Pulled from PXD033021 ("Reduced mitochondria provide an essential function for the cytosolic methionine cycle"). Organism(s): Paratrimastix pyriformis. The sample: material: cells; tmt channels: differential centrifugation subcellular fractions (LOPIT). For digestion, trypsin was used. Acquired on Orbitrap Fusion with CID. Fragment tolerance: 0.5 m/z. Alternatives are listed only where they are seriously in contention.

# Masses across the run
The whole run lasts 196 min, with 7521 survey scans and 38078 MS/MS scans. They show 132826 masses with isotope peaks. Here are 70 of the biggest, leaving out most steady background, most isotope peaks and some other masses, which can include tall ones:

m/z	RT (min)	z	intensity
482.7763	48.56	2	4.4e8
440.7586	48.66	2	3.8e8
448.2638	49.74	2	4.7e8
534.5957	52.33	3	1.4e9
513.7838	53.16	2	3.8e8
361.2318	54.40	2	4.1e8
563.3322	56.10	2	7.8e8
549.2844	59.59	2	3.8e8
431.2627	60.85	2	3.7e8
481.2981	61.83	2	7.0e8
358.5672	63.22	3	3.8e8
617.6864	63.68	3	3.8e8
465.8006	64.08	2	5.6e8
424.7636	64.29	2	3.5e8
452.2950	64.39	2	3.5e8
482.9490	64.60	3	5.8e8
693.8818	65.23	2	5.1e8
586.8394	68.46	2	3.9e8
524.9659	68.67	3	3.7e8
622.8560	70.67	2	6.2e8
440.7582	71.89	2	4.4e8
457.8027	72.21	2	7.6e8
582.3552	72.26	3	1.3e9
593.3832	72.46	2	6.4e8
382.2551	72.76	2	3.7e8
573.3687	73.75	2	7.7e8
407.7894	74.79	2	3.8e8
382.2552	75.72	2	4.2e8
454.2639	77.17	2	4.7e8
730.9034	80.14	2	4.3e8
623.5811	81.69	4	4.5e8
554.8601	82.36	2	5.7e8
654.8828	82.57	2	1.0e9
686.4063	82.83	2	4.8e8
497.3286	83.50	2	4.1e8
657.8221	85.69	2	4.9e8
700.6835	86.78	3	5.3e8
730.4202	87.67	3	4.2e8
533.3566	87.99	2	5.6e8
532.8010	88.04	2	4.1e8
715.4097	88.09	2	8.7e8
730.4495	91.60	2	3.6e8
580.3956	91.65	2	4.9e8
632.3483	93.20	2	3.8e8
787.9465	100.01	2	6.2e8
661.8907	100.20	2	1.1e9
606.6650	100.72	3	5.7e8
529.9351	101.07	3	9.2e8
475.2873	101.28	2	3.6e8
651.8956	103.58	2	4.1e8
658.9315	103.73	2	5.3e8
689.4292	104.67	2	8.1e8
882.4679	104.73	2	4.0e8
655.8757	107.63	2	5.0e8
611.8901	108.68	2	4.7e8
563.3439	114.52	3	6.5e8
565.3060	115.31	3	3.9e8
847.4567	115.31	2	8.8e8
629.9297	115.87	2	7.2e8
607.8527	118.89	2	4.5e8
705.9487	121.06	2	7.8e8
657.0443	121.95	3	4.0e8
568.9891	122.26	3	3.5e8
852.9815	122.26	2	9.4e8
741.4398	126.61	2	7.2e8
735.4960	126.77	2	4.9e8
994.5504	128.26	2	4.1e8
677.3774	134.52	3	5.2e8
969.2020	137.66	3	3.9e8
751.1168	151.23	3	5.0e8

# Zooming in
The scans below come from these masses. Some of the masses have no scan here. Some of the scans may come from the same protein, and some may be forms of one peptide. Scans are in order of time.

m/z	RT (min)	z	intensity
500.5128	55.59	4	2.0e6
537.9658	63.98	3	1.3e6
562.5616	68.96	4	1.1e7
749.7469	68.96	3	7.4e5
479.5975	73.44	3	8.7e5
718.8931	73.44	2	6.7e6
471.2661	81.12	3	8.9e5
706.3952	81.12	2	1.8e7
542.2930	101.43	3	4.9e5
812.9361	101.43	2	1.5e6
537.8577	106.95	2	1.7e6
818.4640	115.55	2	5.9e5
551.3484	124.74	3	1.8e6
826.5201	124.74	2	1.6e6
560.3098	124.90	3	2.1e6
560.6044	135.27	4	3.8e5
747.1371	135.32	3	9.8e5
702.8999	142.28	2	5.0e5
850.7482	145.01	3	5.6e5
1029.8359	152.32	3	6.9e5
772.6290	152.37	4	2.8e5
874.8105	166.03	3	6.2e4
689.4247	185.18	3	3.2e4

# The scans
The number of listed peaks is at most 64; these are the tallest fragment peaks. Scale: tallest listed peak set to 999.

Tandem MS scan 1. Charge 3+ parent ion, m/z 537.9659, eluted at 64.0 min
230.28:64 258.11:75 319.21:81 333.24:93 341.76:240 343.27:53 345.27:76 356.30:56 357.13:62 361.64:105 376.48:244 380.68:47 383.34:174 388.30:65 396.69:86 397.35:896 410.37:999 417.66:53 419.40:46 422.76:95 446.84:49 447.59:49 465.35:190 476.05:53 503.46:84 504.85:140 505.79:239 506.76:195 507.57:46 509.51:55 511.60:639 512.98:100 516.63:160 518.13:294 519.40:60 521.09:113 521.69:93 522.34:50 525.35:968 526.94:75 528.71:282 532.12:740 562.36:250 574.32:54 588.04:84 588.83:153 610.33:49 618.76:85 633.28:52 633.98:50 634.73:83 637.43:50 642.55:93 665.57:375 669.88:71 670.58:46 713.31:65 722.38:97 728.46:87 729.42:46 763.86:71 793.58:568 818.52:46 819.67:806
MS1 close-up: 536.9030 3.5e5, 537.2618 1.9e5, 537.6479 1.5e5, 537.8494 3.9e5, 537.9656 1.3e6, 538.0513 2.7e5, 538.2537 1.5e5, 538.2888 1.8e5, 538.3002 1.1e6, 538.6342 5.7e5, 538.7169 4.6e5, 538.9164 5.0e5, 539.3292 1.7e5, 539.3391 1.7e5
Best hit: [+229.1629]-QLGHQPC[+57.0215]WK[+229.1629]
Confidence in the match: probable, 95%
Alternatives: n/a
Source protein: NAD(+) synthase (glutamine-hydrolyzing) (PAPYR_5940, A0ABQ8UGK2)
Matched peaks: {"y(1)": 376.48, "y(2)": 562.36, "y(3)": 722.38, "y(4)": 819.67, "y(4) 2+": 410.37, "b(4)": 665.57, "b(4) 2+": 333.24, "b(5)": 793.58, "b(5) 2+": 397.35, "prec-H2O 3+": 532.12}

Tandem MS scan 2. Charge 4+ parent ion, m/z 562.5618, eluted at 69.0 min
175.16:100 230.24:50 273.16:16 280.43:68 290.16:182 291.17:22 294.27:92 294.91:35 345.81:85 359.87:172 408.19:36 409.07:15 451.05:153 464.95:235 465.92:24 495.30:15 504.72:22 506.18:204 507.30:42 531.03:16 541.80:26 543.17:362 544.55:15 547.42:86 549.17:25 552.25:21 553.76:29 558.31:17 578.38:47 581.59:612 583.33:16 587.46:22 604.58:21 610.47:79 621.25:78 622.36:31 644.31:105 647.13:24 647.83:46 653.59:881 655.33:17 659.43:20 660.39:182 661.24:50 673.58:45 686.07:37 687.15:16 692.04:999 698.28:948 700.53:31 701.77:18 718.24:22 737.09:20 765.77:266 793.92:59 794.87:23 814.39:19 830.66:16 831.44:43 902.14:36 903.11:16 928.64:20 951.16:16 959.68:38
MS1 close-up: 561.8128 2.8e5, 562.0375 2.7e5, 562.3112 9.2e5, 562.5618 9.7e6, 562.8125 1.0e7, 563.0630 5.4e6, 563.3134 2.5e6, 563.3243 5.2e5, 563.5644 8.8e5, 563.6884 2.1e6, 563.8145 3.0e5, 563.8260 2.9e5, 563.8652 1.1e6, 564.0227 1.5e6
Best hit: [+229.1629]-K[+229.1629]MPLPEK[+229.1629]DDSEDR
Confidence in the match: confident, 99%
Alternatives: n/a
Source protein: Lupus La protein (PAPYR_6910, A0ABQ8UE43)
Matched peaks: {"y(1)": 175.16, "y(2)": 290.16, "y(4)": 506.18, "y(5)": 621.25, "y(7) 2+": 547.42, "y(9) 2+": 660.39, "y(11) 2+": 765.77, "b(1)": 587.46, "b(1) 2+": 294.27, "b(4) 2+": 464.95, "b(8) 3+": 543.17, "b(9) 3+": 581.59, "b(11) 3+": 653.59, "b(12) 3+": 692.04, "b(2)-H2O": 700.53, "b(2) 2+ or y(6)-H2O 2+": 359.87, "y(4) iso1": 507.30, "y(5) iso1": 622.36}

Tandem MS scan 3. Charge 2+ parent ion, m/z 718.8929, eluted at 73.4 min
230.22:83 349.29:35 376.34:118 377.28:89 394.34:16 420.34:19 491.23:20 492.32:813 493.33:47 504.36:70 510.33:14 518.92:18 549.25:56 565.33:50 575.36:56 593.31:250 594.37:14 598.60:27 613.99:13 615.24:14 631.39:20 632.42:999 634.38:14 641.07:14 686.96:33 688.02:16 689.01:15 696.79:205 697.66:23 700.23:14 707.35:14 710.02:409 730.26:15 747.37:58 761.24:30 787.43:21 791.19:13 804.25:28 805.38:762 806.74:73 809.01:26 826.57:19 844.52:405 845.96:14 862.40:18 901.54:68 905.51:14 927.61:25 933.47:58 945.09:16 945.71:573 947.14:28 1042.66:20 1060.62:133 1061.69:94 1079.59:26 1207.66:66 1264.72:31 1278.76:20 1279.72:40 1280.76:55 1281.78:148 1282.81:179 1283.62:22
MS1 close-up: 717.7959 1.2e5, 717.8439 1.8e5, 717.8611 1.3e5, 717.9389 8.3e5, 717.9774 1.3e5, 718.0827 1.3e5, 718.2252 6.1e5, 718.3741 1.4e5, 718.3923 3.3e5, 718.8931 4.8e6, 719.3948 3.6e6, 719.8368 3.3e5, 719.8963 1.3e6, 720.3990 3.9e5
Best hit: [+229.1629]-FDTPDGAQK[+229.1629]
Confidence in the match: confident, 99%
Alternatives: n/a
Source protein: Lupus La protein (PAPYR_6910, A0ABQ8UE43)
Matched peaks: {"y(1)": 376.34, "y(2)": 504.36, "y(4)": 632.42, "y(5)": 747.37, "y(6)": 844.52, "y(7)": 945.71, "y(8)": 1060.62, "b(1)": 377.28, "b(2)": 492.32, "b(3)": 593.31, "b(5)": 805.38, "b(6)": 862.40, "b(7)": 933.47, "y(7)-H2O": 927.61, "y(8)-H2O": 1042.66, "b(5)-H2O": 787.43, "a(1)": 349.29, "a(3)": 565.33, "prec-H2O 2+": 710.02, "b(2) iso1": 493.33, "b(3) iso1": 594.37, "y(8) iso1": 1061.69}

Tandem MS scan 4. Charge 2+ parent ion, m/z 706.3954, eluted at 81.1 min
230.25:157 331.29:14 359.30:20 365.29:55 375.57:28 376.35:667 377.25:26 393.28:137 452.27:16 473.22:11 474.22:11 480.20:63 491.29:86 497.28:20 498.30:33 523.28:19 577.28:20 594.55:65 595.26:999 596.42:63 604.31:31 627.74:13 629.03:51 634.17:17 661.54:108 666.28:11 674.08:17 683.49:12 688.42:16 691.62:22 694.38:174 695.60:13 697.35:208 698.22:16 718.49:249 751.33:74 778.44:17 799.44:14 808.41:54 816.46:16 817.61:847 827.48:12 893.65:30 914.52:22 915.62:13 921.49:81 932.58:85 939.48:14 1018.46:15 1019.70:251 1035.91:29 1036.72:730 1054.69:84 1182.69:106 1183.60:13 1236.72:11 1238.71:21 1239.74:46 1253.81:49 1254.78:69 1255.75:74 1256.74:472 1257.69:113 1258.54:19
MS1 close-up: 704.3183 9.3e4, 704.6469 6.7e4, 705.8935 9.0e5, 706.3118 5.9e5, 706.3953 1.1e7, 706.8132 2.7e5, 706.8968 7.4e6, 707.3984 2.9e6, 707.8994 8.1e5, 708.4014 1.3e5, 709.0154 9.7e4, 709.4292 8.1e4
Best hit: [+229.1629]-YSDVGGLDK[+229.1629]
Confidence in the match: confident, 99%
Alternatives: n/a
Source protein: 26S proteasome regulatory subunit 6A (PAPYR_2839, A0ABQ8USB8)
Matched peaks: {"y(1)": 376.35, "y(2)": 491.29, "y(3)": 604.31, "y(4)": 661.54, "y(5)": 718.49, "y(6)": 817.61, "y(7)": 932.58, "y(8)": 1019.70, "b(1)": 393.28, "b(2)": 480.20, "b(3)": 595.26, "b(4)": 694.38, "b(5)": 751.33, "b(6)": 808.41, "b(7)": 921.49, "b(8)": 1036.72, "y(1)-NH3": 359.30, "y(7)-H2O": 914.52, "a(1)": 365.29, "a(7)": 893.65, "prec-H2O 2+": 697.35, "y(1) iso1": 377.25, "b(3) iso1": 596.42}

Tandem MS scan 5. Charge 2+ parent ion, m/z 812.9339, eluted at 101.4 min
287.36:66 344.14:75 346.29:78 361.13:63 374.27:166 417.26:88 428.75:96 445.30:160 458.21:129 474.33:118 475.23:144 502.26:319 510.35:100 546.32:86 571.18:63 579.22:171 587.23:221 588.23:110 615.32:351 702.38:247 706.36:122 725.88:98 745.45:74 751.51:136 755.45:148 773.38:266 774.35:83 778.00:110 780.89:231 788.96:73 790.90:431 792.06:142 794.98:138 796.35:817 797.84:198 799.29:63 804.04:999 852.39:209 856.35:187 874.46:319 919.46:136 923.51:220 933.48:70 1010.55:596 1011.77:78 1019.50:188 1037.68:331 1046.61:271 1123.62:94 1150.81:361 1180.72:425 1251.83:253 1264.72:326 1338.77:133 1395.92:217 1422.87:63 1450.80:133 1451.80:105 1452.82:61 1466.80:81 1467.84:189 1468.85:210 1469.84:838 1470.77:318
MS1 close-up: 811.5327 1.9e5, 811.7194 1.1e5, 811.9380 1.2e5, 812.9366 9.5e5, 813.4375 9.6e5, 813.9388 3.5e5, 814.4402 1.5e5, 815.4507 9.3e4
Best hit: [+229.1629]-GSAGLSATYINWR
Confidence in the match: confident, 99%
Alternatives: n/a
Source protein: NAD(+) synthase (glutamine-hydrolyzing) (PAPYR_5940, A0ABQ8UGK2)
Matched peaks: {"y(2)": 361.13, "y(3)": 475.23, "y(5)": 751.51, "y(6)": 852.39, "y(7)": 923.51, "y(8)": 1010.55, "y(9)": 1123.62, "y(10)": 1180.72, "y(11)": 1251.83, "y(12)": 1338.77, "b(1)": 287.36, "b(2)": 374.27, "b(3)": 445.30, "b(4)": 502.26, "b(5)": 615.32, "b(6)": 702.38, "b(7)": 773.38, "b(8)": 874.46, "b(9)": 1037.68, "b(10)": 1150.81, "b(11)": 1264.72, "b(12)": 1450.80, "y(2)-NH3": 344.14, "y(3)-NH3": 458.21, "y(4)-NH3": 571.18, "b(7)-H2O": 755.45, "b(9)-H2O": 1019.50, "a(2)": 346.29, "a(3)": 417.26, "a(4)": 474.33, "a(7)": 745.45, "a(12)": 1422.87, "prec-H2O 2+": 804.04, "b(7) iso1": 774.35, "b(12) iso1": 1451.80}

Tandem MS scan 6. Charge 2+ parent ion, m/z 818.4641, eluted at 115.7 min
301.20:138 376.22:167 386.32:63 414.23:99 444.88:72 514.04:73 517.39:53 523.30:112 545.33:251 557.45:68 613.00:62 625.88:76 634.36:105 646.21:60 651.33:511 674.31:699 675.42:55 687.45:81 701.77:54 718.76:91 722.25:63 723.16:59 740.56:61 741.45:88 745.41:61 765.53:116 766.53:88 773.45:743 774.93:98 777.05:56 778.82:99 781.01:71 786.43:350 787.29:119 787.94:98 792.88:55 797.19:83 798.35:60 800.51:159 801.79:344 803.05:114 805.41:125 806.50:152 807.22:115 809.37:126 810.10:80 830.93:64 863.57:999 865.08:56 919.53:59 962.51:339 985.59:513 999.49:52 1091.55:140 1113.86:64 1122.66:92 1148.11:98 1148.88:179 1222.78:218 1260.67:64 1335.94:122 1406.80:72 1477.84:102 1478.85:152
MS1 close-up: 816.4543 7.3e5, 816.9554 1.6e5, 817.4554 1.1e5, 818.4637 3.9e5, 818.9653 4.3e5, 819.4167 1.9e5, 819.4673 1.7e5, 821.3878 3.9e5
Best hit: [+229.1629]-ALMEVPDQFK[+229.1629]
Confidence in the match: confident, 99%
Alternatives: n/a
Source protein: E3 ubiquitin-protein ligase RGLG4 (PAPYR_10711, A0ABQ8U5C4)
Matched peaks: {"y(1)": 376.22, "y(2)": 523.30, "y(3)": 651.33, "y(5)": 863.57, "y(6)": 962.51, "y(7)": 1091.55, "y(8)": 1222.78, "b(1)": 301.20, "b(2)": 414.23, "b(3)": 545.33, "b(4)": 674.31, "b(5)": 773.45, "b(7)": 985.59, "b(9)": 1260.67, "y(3)-NH3": 634.36, "a(2)": 386.32, "a(3)": 517.39, "a(5)": 745.41, "prec-H2O 2+": 809.37, "b(4) iso1": 675.42}

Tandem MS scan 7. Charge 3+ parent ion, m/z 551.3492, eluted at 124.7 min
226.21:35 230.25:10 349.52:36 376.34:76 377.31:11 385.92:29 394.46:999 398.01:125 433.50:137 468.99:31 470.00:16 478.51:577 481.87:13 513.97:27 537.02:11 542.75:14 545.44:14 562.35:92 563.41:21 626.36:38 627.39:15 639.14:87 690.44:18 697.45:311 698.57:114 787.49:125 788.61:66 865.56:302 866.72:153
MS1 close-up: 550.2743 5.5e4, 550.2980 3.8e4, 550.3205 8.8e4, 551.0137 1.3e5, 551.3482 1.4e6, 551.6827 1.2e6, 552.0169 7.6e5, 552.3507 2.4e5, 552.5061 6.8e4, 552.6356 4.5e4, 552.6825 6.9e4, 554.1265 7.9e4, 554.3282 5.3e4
Best hit: [+229.1629]-VLALAPAPQWK[+229.1629]
Confidence in the match: confident, 99%
Alternatives: n/a
Source protein: Lupus La protein (PAPYR_6910, A0ABQ8UE43)
Matched peaks: {"y(1)": 376.34, "y(2)": 562.35, "y(3)": 690.44, "y(4)": 787.49, "y(4) 2+": 394.46, "y(6) 2+": 478.51, "y(7) 2+": 513.97, "b(4)": 626.36, "b(5)": 697.45, "b(5) 2+": 349.52, "b(6) 2+": 398.01, "b(7)": 865.56, "b(7) 2+": 433.50, "b(10) 2+": 639.14, "y(1) iso1": 377.31, "y(2) iso1": 563.41, "b(4) iso1": 627.39, "b(5) iso1": 698.57, "y(4) iso1": 788.61, "b(7) iso1": 866.72}

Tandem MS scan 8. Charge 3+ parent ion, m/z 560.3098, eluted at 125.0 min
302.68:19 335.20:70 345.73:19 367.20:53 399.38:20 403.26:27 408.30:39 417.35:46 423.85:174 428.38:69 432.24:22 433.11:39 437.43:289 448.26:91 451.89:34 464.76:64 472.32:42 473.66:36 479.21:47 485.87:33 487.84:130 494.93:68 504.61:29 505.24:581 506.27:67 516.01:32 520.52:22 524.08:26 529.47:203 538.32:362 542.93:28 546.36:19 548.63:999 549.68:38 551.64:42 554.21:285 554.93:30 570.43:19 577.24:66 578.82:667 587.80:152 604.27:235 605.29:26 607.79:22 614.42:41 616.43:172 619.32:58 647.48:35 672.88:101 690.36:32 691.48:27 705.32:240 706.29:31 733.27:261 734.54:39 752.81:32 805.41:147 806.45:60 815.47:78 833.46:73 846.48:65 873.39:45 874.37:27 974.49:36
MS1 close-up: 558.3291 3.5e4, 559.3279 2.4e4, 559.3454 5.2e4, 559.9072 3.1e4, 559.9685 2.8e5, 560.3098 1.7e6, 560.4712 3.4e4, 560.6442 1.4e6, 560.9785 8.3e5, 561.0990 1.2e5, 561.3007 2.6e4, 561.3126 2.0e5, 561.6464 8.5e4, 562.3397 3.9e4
Best hit: [+229.1629]-EIFNLQTVGLC[+57.0215]R
Confidence in the match: confident, 99%
Alternatives: n/a
Source protein: NAD(+) synthase (glutamine-hydrolyzing) (PAPYR_5940, A0ABQ8UGK2)
Matched peaks: {"y(2)": 335.20, "y(3)": 448.26, "y(4)": 505.24, "y(5)": 604.27, "y(6)": 705.32, "y(7)": 833.46, "y(7) 2+": 417.35, "b(2)": 472.32, "b(3)": 619.32, "b(4)": 733.27, "b(5)": 846.48, "b(5) 2+": 423.85, "b(6)": 974.49, "b(6) 2+": 487.84, "b(7) 2+": 538.32, "b(8) 2+": 587.80, "b(9) 2+": 616.43, "b(10) 2+": 672.88, "b(7)-H2O 2+": 529.47, "b(8)-H2O 2+": 578.82, "prec-H2O 3+": 554.21, "y(4) iso1": 506.27, "y(5) iso1": 605.29, "y(6) iso1": 706.29}

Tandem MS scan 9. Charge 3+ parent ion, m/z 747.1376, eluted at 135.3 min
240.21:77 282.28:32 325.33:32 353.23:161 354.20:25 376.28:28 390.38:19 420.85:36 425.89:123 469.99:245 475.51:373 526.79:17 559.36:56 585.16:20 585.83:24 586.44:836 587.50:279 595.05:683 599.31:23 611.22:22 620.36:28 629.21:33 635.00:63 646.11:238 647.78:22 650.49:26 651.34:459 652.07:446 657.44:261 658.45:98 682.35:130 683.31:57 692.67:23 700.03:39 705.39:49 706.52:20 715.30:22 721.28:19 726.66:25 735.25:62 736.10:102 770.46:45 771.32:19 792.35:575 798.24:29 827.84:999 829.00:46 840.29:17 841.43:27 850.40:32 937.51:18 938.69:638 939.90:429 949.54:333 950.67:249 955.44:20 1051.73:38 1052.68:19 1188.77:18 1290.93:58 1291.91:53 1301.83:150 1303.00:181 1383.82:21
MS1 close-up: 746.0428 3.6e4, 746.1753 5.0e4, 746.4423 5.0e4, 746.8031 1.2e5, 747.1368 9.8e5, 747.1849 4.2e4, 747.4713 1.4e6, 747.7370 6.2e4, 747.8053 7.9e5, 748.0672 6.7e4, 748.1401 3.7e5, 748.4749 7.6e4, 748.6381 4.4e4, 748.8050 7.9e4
Best hit: [+229.1629]-AAPAAAPAVPAALPALAPIK[+229.1629]
Confidence in the match: confident, 99%
Alternatives: n/a
Source protein: Lupus La protein (PAPYR_6910, A0ABQ8UE43)
Matched peaks: {"y(1)": 376.28, "y(3)": 586.44, "y(4)": 657.44, "y(7)": 938.69, "y(7) 2+": 469.99, "y(8)": 1051.73, "y(11)": 1290.93, "y(11) 2+": 646.11, "b(6)": 682.35, "b(8) 2+": 425.89, "b(9)": 949.54, "b(9) 2+": 475.51, "b(11) 2+": 559.36, "b(12)": 1188.77, "b(12) 2+": 595.05, "b(13)": 1301.83, "b(13) 2+": 651.34, "b(14) 2+": 700.03, "b(16) 2+": 792.35, "b(17) 2+": 827.84, "b(12)-H2O 2+": 585.83, "y(3) iso1": 587.50, "y(4) iso1": 658.45, "b(6) iso1": 683.31, "b(9) iso1": 950.67, "y(8) iso1": 1052.68, "y(11) iso1": 1291.91}

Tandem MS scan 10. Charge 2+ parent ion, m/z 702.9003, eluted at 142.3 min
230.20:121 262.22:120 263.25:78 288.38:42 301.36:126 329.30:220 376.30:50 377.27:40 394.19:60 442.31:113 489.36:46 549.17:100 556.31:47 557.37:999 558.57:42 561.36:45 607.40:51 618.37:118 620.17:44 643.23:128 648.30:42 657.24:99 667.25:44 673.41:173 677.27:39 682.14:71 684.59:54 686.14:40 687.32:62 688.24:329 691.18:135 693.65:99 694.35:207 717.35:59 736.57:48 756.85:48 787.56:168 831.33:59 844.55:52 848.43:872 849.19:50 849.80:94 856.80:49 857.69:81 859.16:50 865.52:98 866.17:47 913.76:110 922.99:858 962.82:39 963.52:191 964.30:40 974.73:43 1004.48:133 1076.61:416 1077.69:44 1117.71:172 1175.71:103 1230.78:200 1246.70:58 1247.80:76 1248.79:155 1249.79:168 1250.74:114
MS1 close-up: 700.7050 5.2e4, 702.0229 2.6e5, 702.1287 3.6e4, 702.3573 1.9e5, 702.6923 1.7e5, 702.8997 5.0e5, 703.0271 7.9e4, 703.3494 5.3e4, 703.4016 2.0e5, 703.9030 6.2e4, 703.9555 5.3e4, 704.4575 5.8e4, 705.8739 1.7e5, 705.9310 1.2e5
Best hit: [+229.1629]-VIDMVGC[+57.0215]LLR
Confidence in the match: confident, 99%
Alternatives: n/a
Source protein: MYND-type domain-containing protein (PAPYR_1952, A0ABQ8US87)
Matched peaks: {"y(2)": 288.38, "y(4)": 561.36, "y(5)": 618.37, "y(6)": 717.35, "y(7)": 848.43, "y(8)": 963.52, "y(9)": 1076.61, "b(1)": 329.30, "b(2)": 442.31, "b(3)": 557.37, "b(4)": 688.24, "b(5)": 787.56, "b(6)": 844.55, "b(7)": 1004.48, "b(8)": 1117.71, "b(9)": 1230.78, "a(1)": 301.36, "y(9) iso1": 1077.69}

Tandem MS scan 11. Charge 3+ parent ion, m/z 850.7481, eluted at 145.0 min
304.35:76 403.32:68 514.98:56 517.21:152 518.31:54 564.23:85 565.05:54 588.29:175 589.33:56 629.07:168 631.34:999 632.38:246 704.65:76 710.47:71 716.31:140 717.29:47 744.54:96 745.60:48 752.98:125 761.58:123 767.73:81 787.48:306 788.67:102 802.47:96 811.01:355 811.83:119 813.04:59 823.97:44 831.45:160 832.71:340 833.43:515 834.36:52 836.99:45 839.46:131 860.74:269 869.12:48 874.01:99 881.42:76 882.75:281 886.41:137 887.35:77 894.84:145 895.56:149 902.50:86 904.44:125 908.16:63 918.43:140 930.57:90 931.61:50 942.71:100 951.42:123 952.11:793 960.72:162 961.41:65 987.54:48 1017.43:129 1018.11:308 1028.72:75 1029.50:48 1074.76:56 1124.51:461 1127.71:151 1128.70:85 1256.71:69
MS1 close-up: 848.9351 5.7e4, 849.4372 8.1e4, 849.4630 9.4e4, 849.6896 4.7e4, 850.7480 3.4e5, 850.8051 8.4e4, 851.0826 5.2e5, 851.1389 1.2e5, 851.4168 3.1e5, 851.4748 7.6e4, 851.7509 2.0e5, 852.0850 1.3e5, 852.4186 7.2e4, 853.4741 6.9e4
Best hit: [+229.1629]-FDNFQFVEYNMVAQANVER
Confidence in the match: probable, 90%
Alternatives: n/a
Source protein: E3 ubiquitin-protein ligase RGLG4 (PAPYR_10711, A0ABQ8U5C4)
Matched peaks: {"y(3)": 403.32, "y(4)": 517.21, "y(5)": 588.29, "y(6)": 716.31, "y(7)": 787.48, "y(8)": 886.41, "y(9)": 1017.43, "b(5)": 881.42, "b(7) 2+": 564.23, "b(8)": 1256.71, "b(9) 2+": 710.47, "b(10) 2+": 767.73, "b(11) 2+": 832.71, "b(12) 2+": 882.75, "b(13) 2+": 918.43, "b(17) 2+": 1124.51, "y(13)-H2O 2+": 752.98, "b(11)-H2O 2+": 823.97, "y(4) iso1": 518.31, "y(5) iso1": 589.33, "y(6) iso1": 717.29, "y(7) iso1": 788.67, "y(8) iso1": 887.35}

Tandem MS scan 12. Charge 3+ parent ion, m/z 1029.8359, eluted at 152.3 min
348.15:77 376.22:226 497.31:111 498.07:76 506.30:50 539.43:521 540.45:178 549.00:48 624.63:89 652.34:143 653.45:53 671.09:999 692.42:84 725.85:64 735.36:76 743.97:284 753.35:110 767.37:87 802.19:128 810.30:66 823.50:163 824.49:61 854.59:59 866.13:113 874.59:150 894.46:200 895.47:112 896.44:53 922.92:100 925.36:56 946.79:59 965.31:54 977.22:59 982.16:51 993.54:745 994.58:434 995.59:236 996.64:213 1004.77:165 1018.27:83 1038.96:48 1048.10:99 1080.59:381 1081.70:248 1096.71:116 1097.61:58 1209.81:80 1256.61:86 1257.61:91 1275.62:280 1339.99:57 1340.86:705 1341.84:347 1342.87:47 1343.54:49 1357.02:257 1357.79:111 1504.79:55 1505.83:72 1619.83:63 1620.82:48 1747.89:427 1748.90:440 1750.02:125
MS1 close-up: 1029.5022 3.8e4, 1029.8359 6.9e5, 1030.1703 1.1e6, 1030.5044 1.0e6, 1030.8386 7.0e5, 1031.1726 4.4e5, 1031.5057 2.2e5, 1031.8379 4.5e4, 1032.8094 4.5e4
Best hit: [+229.1629]-IYWMATTC[+57.0215]TFDQPYSPEDIYK[+229.1629]
Confidence in the match: confident, 99%
Alternatives: n/a
Source protein: NAD(+) synthase (glutamine-hydrolyzing) (PAPYR_5940, A0ABQ8UGK2)
Matched peaks: {"y(1)": 376.22, "y(2)": 539.43, "y(3)": 652.34, "y(4)": 767.37, "y(6)": 993.54, "y(6) 2+": 497.31, "y(7)": 1080.59, "y(9)": 1340.86, "y(9) 2+": 671.09, "y(10) 2+": 735.36, "y(12) 2+": 866.13, "b(2)": 506.30, "b(3)": 692.42, "b(4)": 823.50, "b(5)": 894.46, "b(7) 2+": 549.00, "b(8)": 1256.61, "b(10)": 1504.79, "b(10) 2+": 753.35, "b(11)": 1619.83, "b(11) 2+": 810.30, "b(12)": 1747.89, "b(12) 2+": 874.59, "b(13) 2+": 922.92, "b(14) 2+": 1004.77, "b(15) 2+": 1048.10, "b(20) 2+": 1357.02, "y(10)-H2O 2+": 725.85, "b(10)-H2O 2+": 743.97, "b(18)-H2O 2+": 1209.81, "b(7) or b(16) 2+": 1096.71, "y(2) iso1": 540.45, "y(3) iso1": 653.45, "b(4) iso1": 824.49, "b(5) iso1": 895.47, "y(6) iso1": 994.58, "y(7) iso1": 1081.70, "y(9) iso1": 1341.84, "b(11) iso1": 1620.82, "b(12) iso1": 1748.90}

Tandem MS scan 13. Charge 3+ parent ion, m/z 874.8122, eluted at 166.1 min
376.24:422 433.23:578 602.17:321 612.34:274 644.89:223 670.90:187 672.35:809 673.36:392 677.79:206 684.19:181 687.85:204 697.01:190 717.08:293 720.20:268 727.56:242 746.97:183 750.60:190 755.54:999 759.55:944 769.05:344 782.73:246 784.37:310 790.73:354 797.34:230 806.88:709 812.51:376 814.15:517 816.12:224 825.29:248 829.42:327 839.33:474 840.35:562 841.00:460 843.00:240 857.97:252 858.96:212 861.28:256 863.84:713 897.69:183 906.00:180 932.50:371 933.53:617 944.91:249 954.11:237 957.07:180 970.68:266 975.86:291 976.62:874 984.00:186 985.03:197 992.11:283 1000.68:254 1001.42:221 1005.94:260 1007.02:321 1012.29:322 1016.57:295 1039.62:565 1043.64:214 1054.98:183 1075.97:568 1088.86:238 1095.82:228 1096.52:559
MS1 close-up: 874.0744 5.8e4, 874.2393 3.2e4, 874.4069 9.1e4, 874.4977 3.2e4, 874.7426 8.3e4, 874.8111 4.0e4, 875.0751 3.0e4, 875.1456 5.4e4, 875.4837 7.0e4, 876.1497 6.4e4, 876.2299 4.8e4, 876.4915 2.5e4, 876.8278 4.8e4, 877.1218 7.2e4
Best hit: [+229.1629]-DVEYFQNALEALGAISPQAK[+229.1629]
Confidence in the match: probable, 90%
Alternatives: n/a
Source protein: Ras-related GTP-binding protein A (PAPYR_1063, A0ABQ8UUA6)
Matched peaks: {"y(1)": 376.24, "y(4)": 672.35, "y(5)": 759.55, "y(8)": 1000.68, "y(14) 2+": 806.88, "b(10) 2+": 720.20, "b(11) 2+": 755.54, "b(13) 2+": 840.35, "b(15) 2+": 932.50, "b(16) 2+": 975.86, "b(18) 2+": 1088.86, "y(4) iso1": 673.36}

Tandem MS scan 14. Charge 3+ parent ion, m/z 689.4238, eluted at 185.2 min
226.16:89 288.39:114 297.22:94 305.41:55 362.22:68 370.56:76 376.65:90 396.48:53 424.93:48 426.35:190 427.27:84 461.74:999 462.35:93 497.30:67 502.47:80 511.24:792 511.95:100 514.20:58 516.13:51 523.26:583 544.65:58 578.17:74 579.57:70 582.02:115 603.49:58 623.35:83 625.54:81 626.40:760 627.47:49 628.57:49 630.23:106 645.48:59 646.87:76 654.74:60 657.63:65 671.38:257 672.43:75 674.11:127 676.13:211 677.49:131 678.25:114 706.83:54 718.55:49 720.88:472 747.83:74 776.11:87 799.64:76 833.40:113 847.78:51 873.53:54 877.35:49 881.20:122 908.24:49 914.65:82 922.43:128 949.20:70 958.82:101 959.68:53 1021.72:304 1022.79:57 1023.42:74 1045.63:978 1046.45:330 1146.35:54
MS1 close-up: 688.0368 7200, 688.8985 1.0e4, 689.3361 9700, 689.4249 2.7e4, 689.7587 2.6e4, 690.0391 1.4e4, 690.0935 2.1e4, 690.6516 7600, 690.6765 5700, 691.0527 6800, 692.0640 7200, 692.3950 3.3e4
Best hit: [+229.1629]-LVAIPQAVPAFVETLLR
Confidence in the match: probable, 90%
Alternatives: n/a
Source protein: Protein kinase domain-containing protein (PAPYR_6000, A0ABQ8UIQ3)
Matched peaks: {"y(2)": 288.39, "y(7)": 877.35, "y(9)": 1045.63, "y(9) 2+": 523.26, "y(13) 2+": 720.88, "b(4)": 626.40, "b(6) 2+": 426.35, "b(7)": 922.43, "b(7) 2+": 461.74, "b(8)": 1021.72, "b(8) 2+": 511.24, "b(12) 2+": 718.55, "b(15)-H2O 2+": 881.20, "y(4) or b(8)-H2O 2+": 502.47, "b(14) 2+ or b(6)-H2O": 833.40, "b(4) iso1": 627.47, "b(8) iso1": 1022.79, "y(9) iso1": 1046.45}

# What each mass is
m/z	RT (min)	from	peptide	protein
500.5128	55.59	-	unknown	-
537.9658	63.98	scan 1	[+229.1629]-QLGHQPC[+57.0215]WK[+229.1629]	NAD(+) synthase (glutamine-hydrolyzing) (A0ABQ8UGK2)
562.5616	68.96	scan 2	[+229.1629]-K[+229.1629]MPLPEK[+229.1629]DDSEDR	Lupus La protein (A0ABQ8UE43)
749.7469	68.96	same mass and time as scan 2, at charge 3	[+229.1629]-K[+229.1629]MPLPEK[+229.1629]DDSEDR	Lupus La protein (A0ABQ8UE43)
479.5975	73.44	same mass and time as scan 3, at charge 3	[+229.1629]-FDTPDGAQK[+229.1629]	Lupus La protein (A0ABQ8UE43)
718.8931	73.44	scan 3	[+229.1629]-FDTPDGAQK[+229.1629]	Lupus La protein (A0ABQ8UE43)
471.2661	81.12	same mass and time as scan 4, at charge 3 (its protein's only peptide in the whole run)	[+229.1629]-YSDVGGLDK[+229.1629]	26S proteasome regulatory subunit 6A (A0ABQ8USB8) (rests on one peptide)
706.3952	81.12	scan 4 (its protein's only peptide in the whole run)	[+229.1629]-YSDVGGLDK[+229.1629]	26S proteasome regulatory subunit 6A (A0ABQ8USB8) (rests on one peptide)
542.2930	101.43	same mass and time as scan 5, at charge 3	[+229.1629]-GSAGLSATYINWR	NAD(+) synthase (glutamine-hydrolyzing) (A0ABQ8UGK2)
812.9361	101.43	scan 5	[+229.1629]-GSAGLSATYINWR	NAD(+) synthase (glutamine-hydrolyzing) (A0ABQ8UGK2)
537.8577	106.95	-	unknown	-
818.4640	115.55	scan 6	[+229.1629]-ALMEVPDQFK[+229.1629]	E3 ubiquitin-protein ligase RGLG4 (A0ABQ8U5C4)
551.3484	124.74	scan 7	[+229.1629]-VLALAPAPQWK[+229.1629]	Lupus La protein (A0ABQ8UE43)
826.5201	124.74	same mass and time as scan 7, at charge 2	[+229.1629]-VLALAPAPQWK[+229.1629]	Lupus La protein (A0ABQ8UE43)
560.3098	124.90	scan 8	[+229.1629]-EIFNLQTVGLC[+57.0215]R	NAD(+) synthase (glutamine-hydrolyzing) (A0ABQ8UGK2)
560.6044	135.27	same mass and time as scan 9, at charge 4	[+229.1629]-AAPAAAPAVPAALPALAPIK[+229.1629]	Lupus La protein (A0ABQ8UE43)
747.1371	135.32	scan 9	[+229.1629]-AAPAAAPAVPAALPALAPIK[+229.1629]	Lupus La protein (A0ABQ8UE43)
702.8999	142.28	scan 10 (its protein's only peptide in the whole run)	[+229.1629]-VIDMVGC[+57.0215]LLR	MYND-type domain-containing protein (A0ABQ8US87) (rests on one peptide)
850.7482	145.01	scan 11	[+229.1629]-FDNFQFVEYNMVAQANVER	E3 ubiquitin-protein ligase RGLG4 (A0ABQ8U5C4)
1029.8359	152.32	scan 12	[+229.1629]-IYWMATTC[+57.0215]TFDQPYSPEDIYK[+229.1629]	NAD(+) synthase (glutamine-hydrolyzing) (A0ABQ8UGK2)
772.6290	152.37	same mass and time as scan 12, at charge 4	[+229.1629]-IYWMATTC[+57.0215]TFDQPYSPEDIYK[+229.1629]	NAD(+) synthase (glutamine-hydrolyzing) (A0ABQ8UGK2)
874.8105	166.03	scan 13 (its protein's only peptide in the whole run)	[+229.1629]-DVEYFQNALEALGAISPQAK[+229.1629]	Ras-related GTP-binding protein A (A0ABQ8UUA6) (rests on one peptide)
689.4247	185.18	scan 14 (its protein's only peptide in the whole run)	[+229.1629]-LVAIPQAVPAFVETLLR	Protein kinase domain-containing protein (A0ABQ8UIQ3) (rests on one peptide)

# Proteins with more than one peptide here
- Scans 1, 5, 8 and 12: 4 peptides of NAD(+) synthase (glutamine-hydrolyzing) (PAPYR_5940, A0ABQ8UGK2). These scans cover residues 305-317, 371-382, 476-484 and 689-709 of its 805 residues.
- Scans 2, 3, 7 and 9: 4 peptides of Lupus La protein (PAPYR_6910, A0ABQ8UE43). These scans cover residues 6-25, 98-110, 167-177 and 254-262 of its 333 residues.
- Scans 6 and 11: 2 peptides of E3 ubiquitin-protein ligase RGLG4 (PAPYR_10711, A0ABQ8U5C4). These scans cover residues 219-237 and 246-255 of its 311 residues.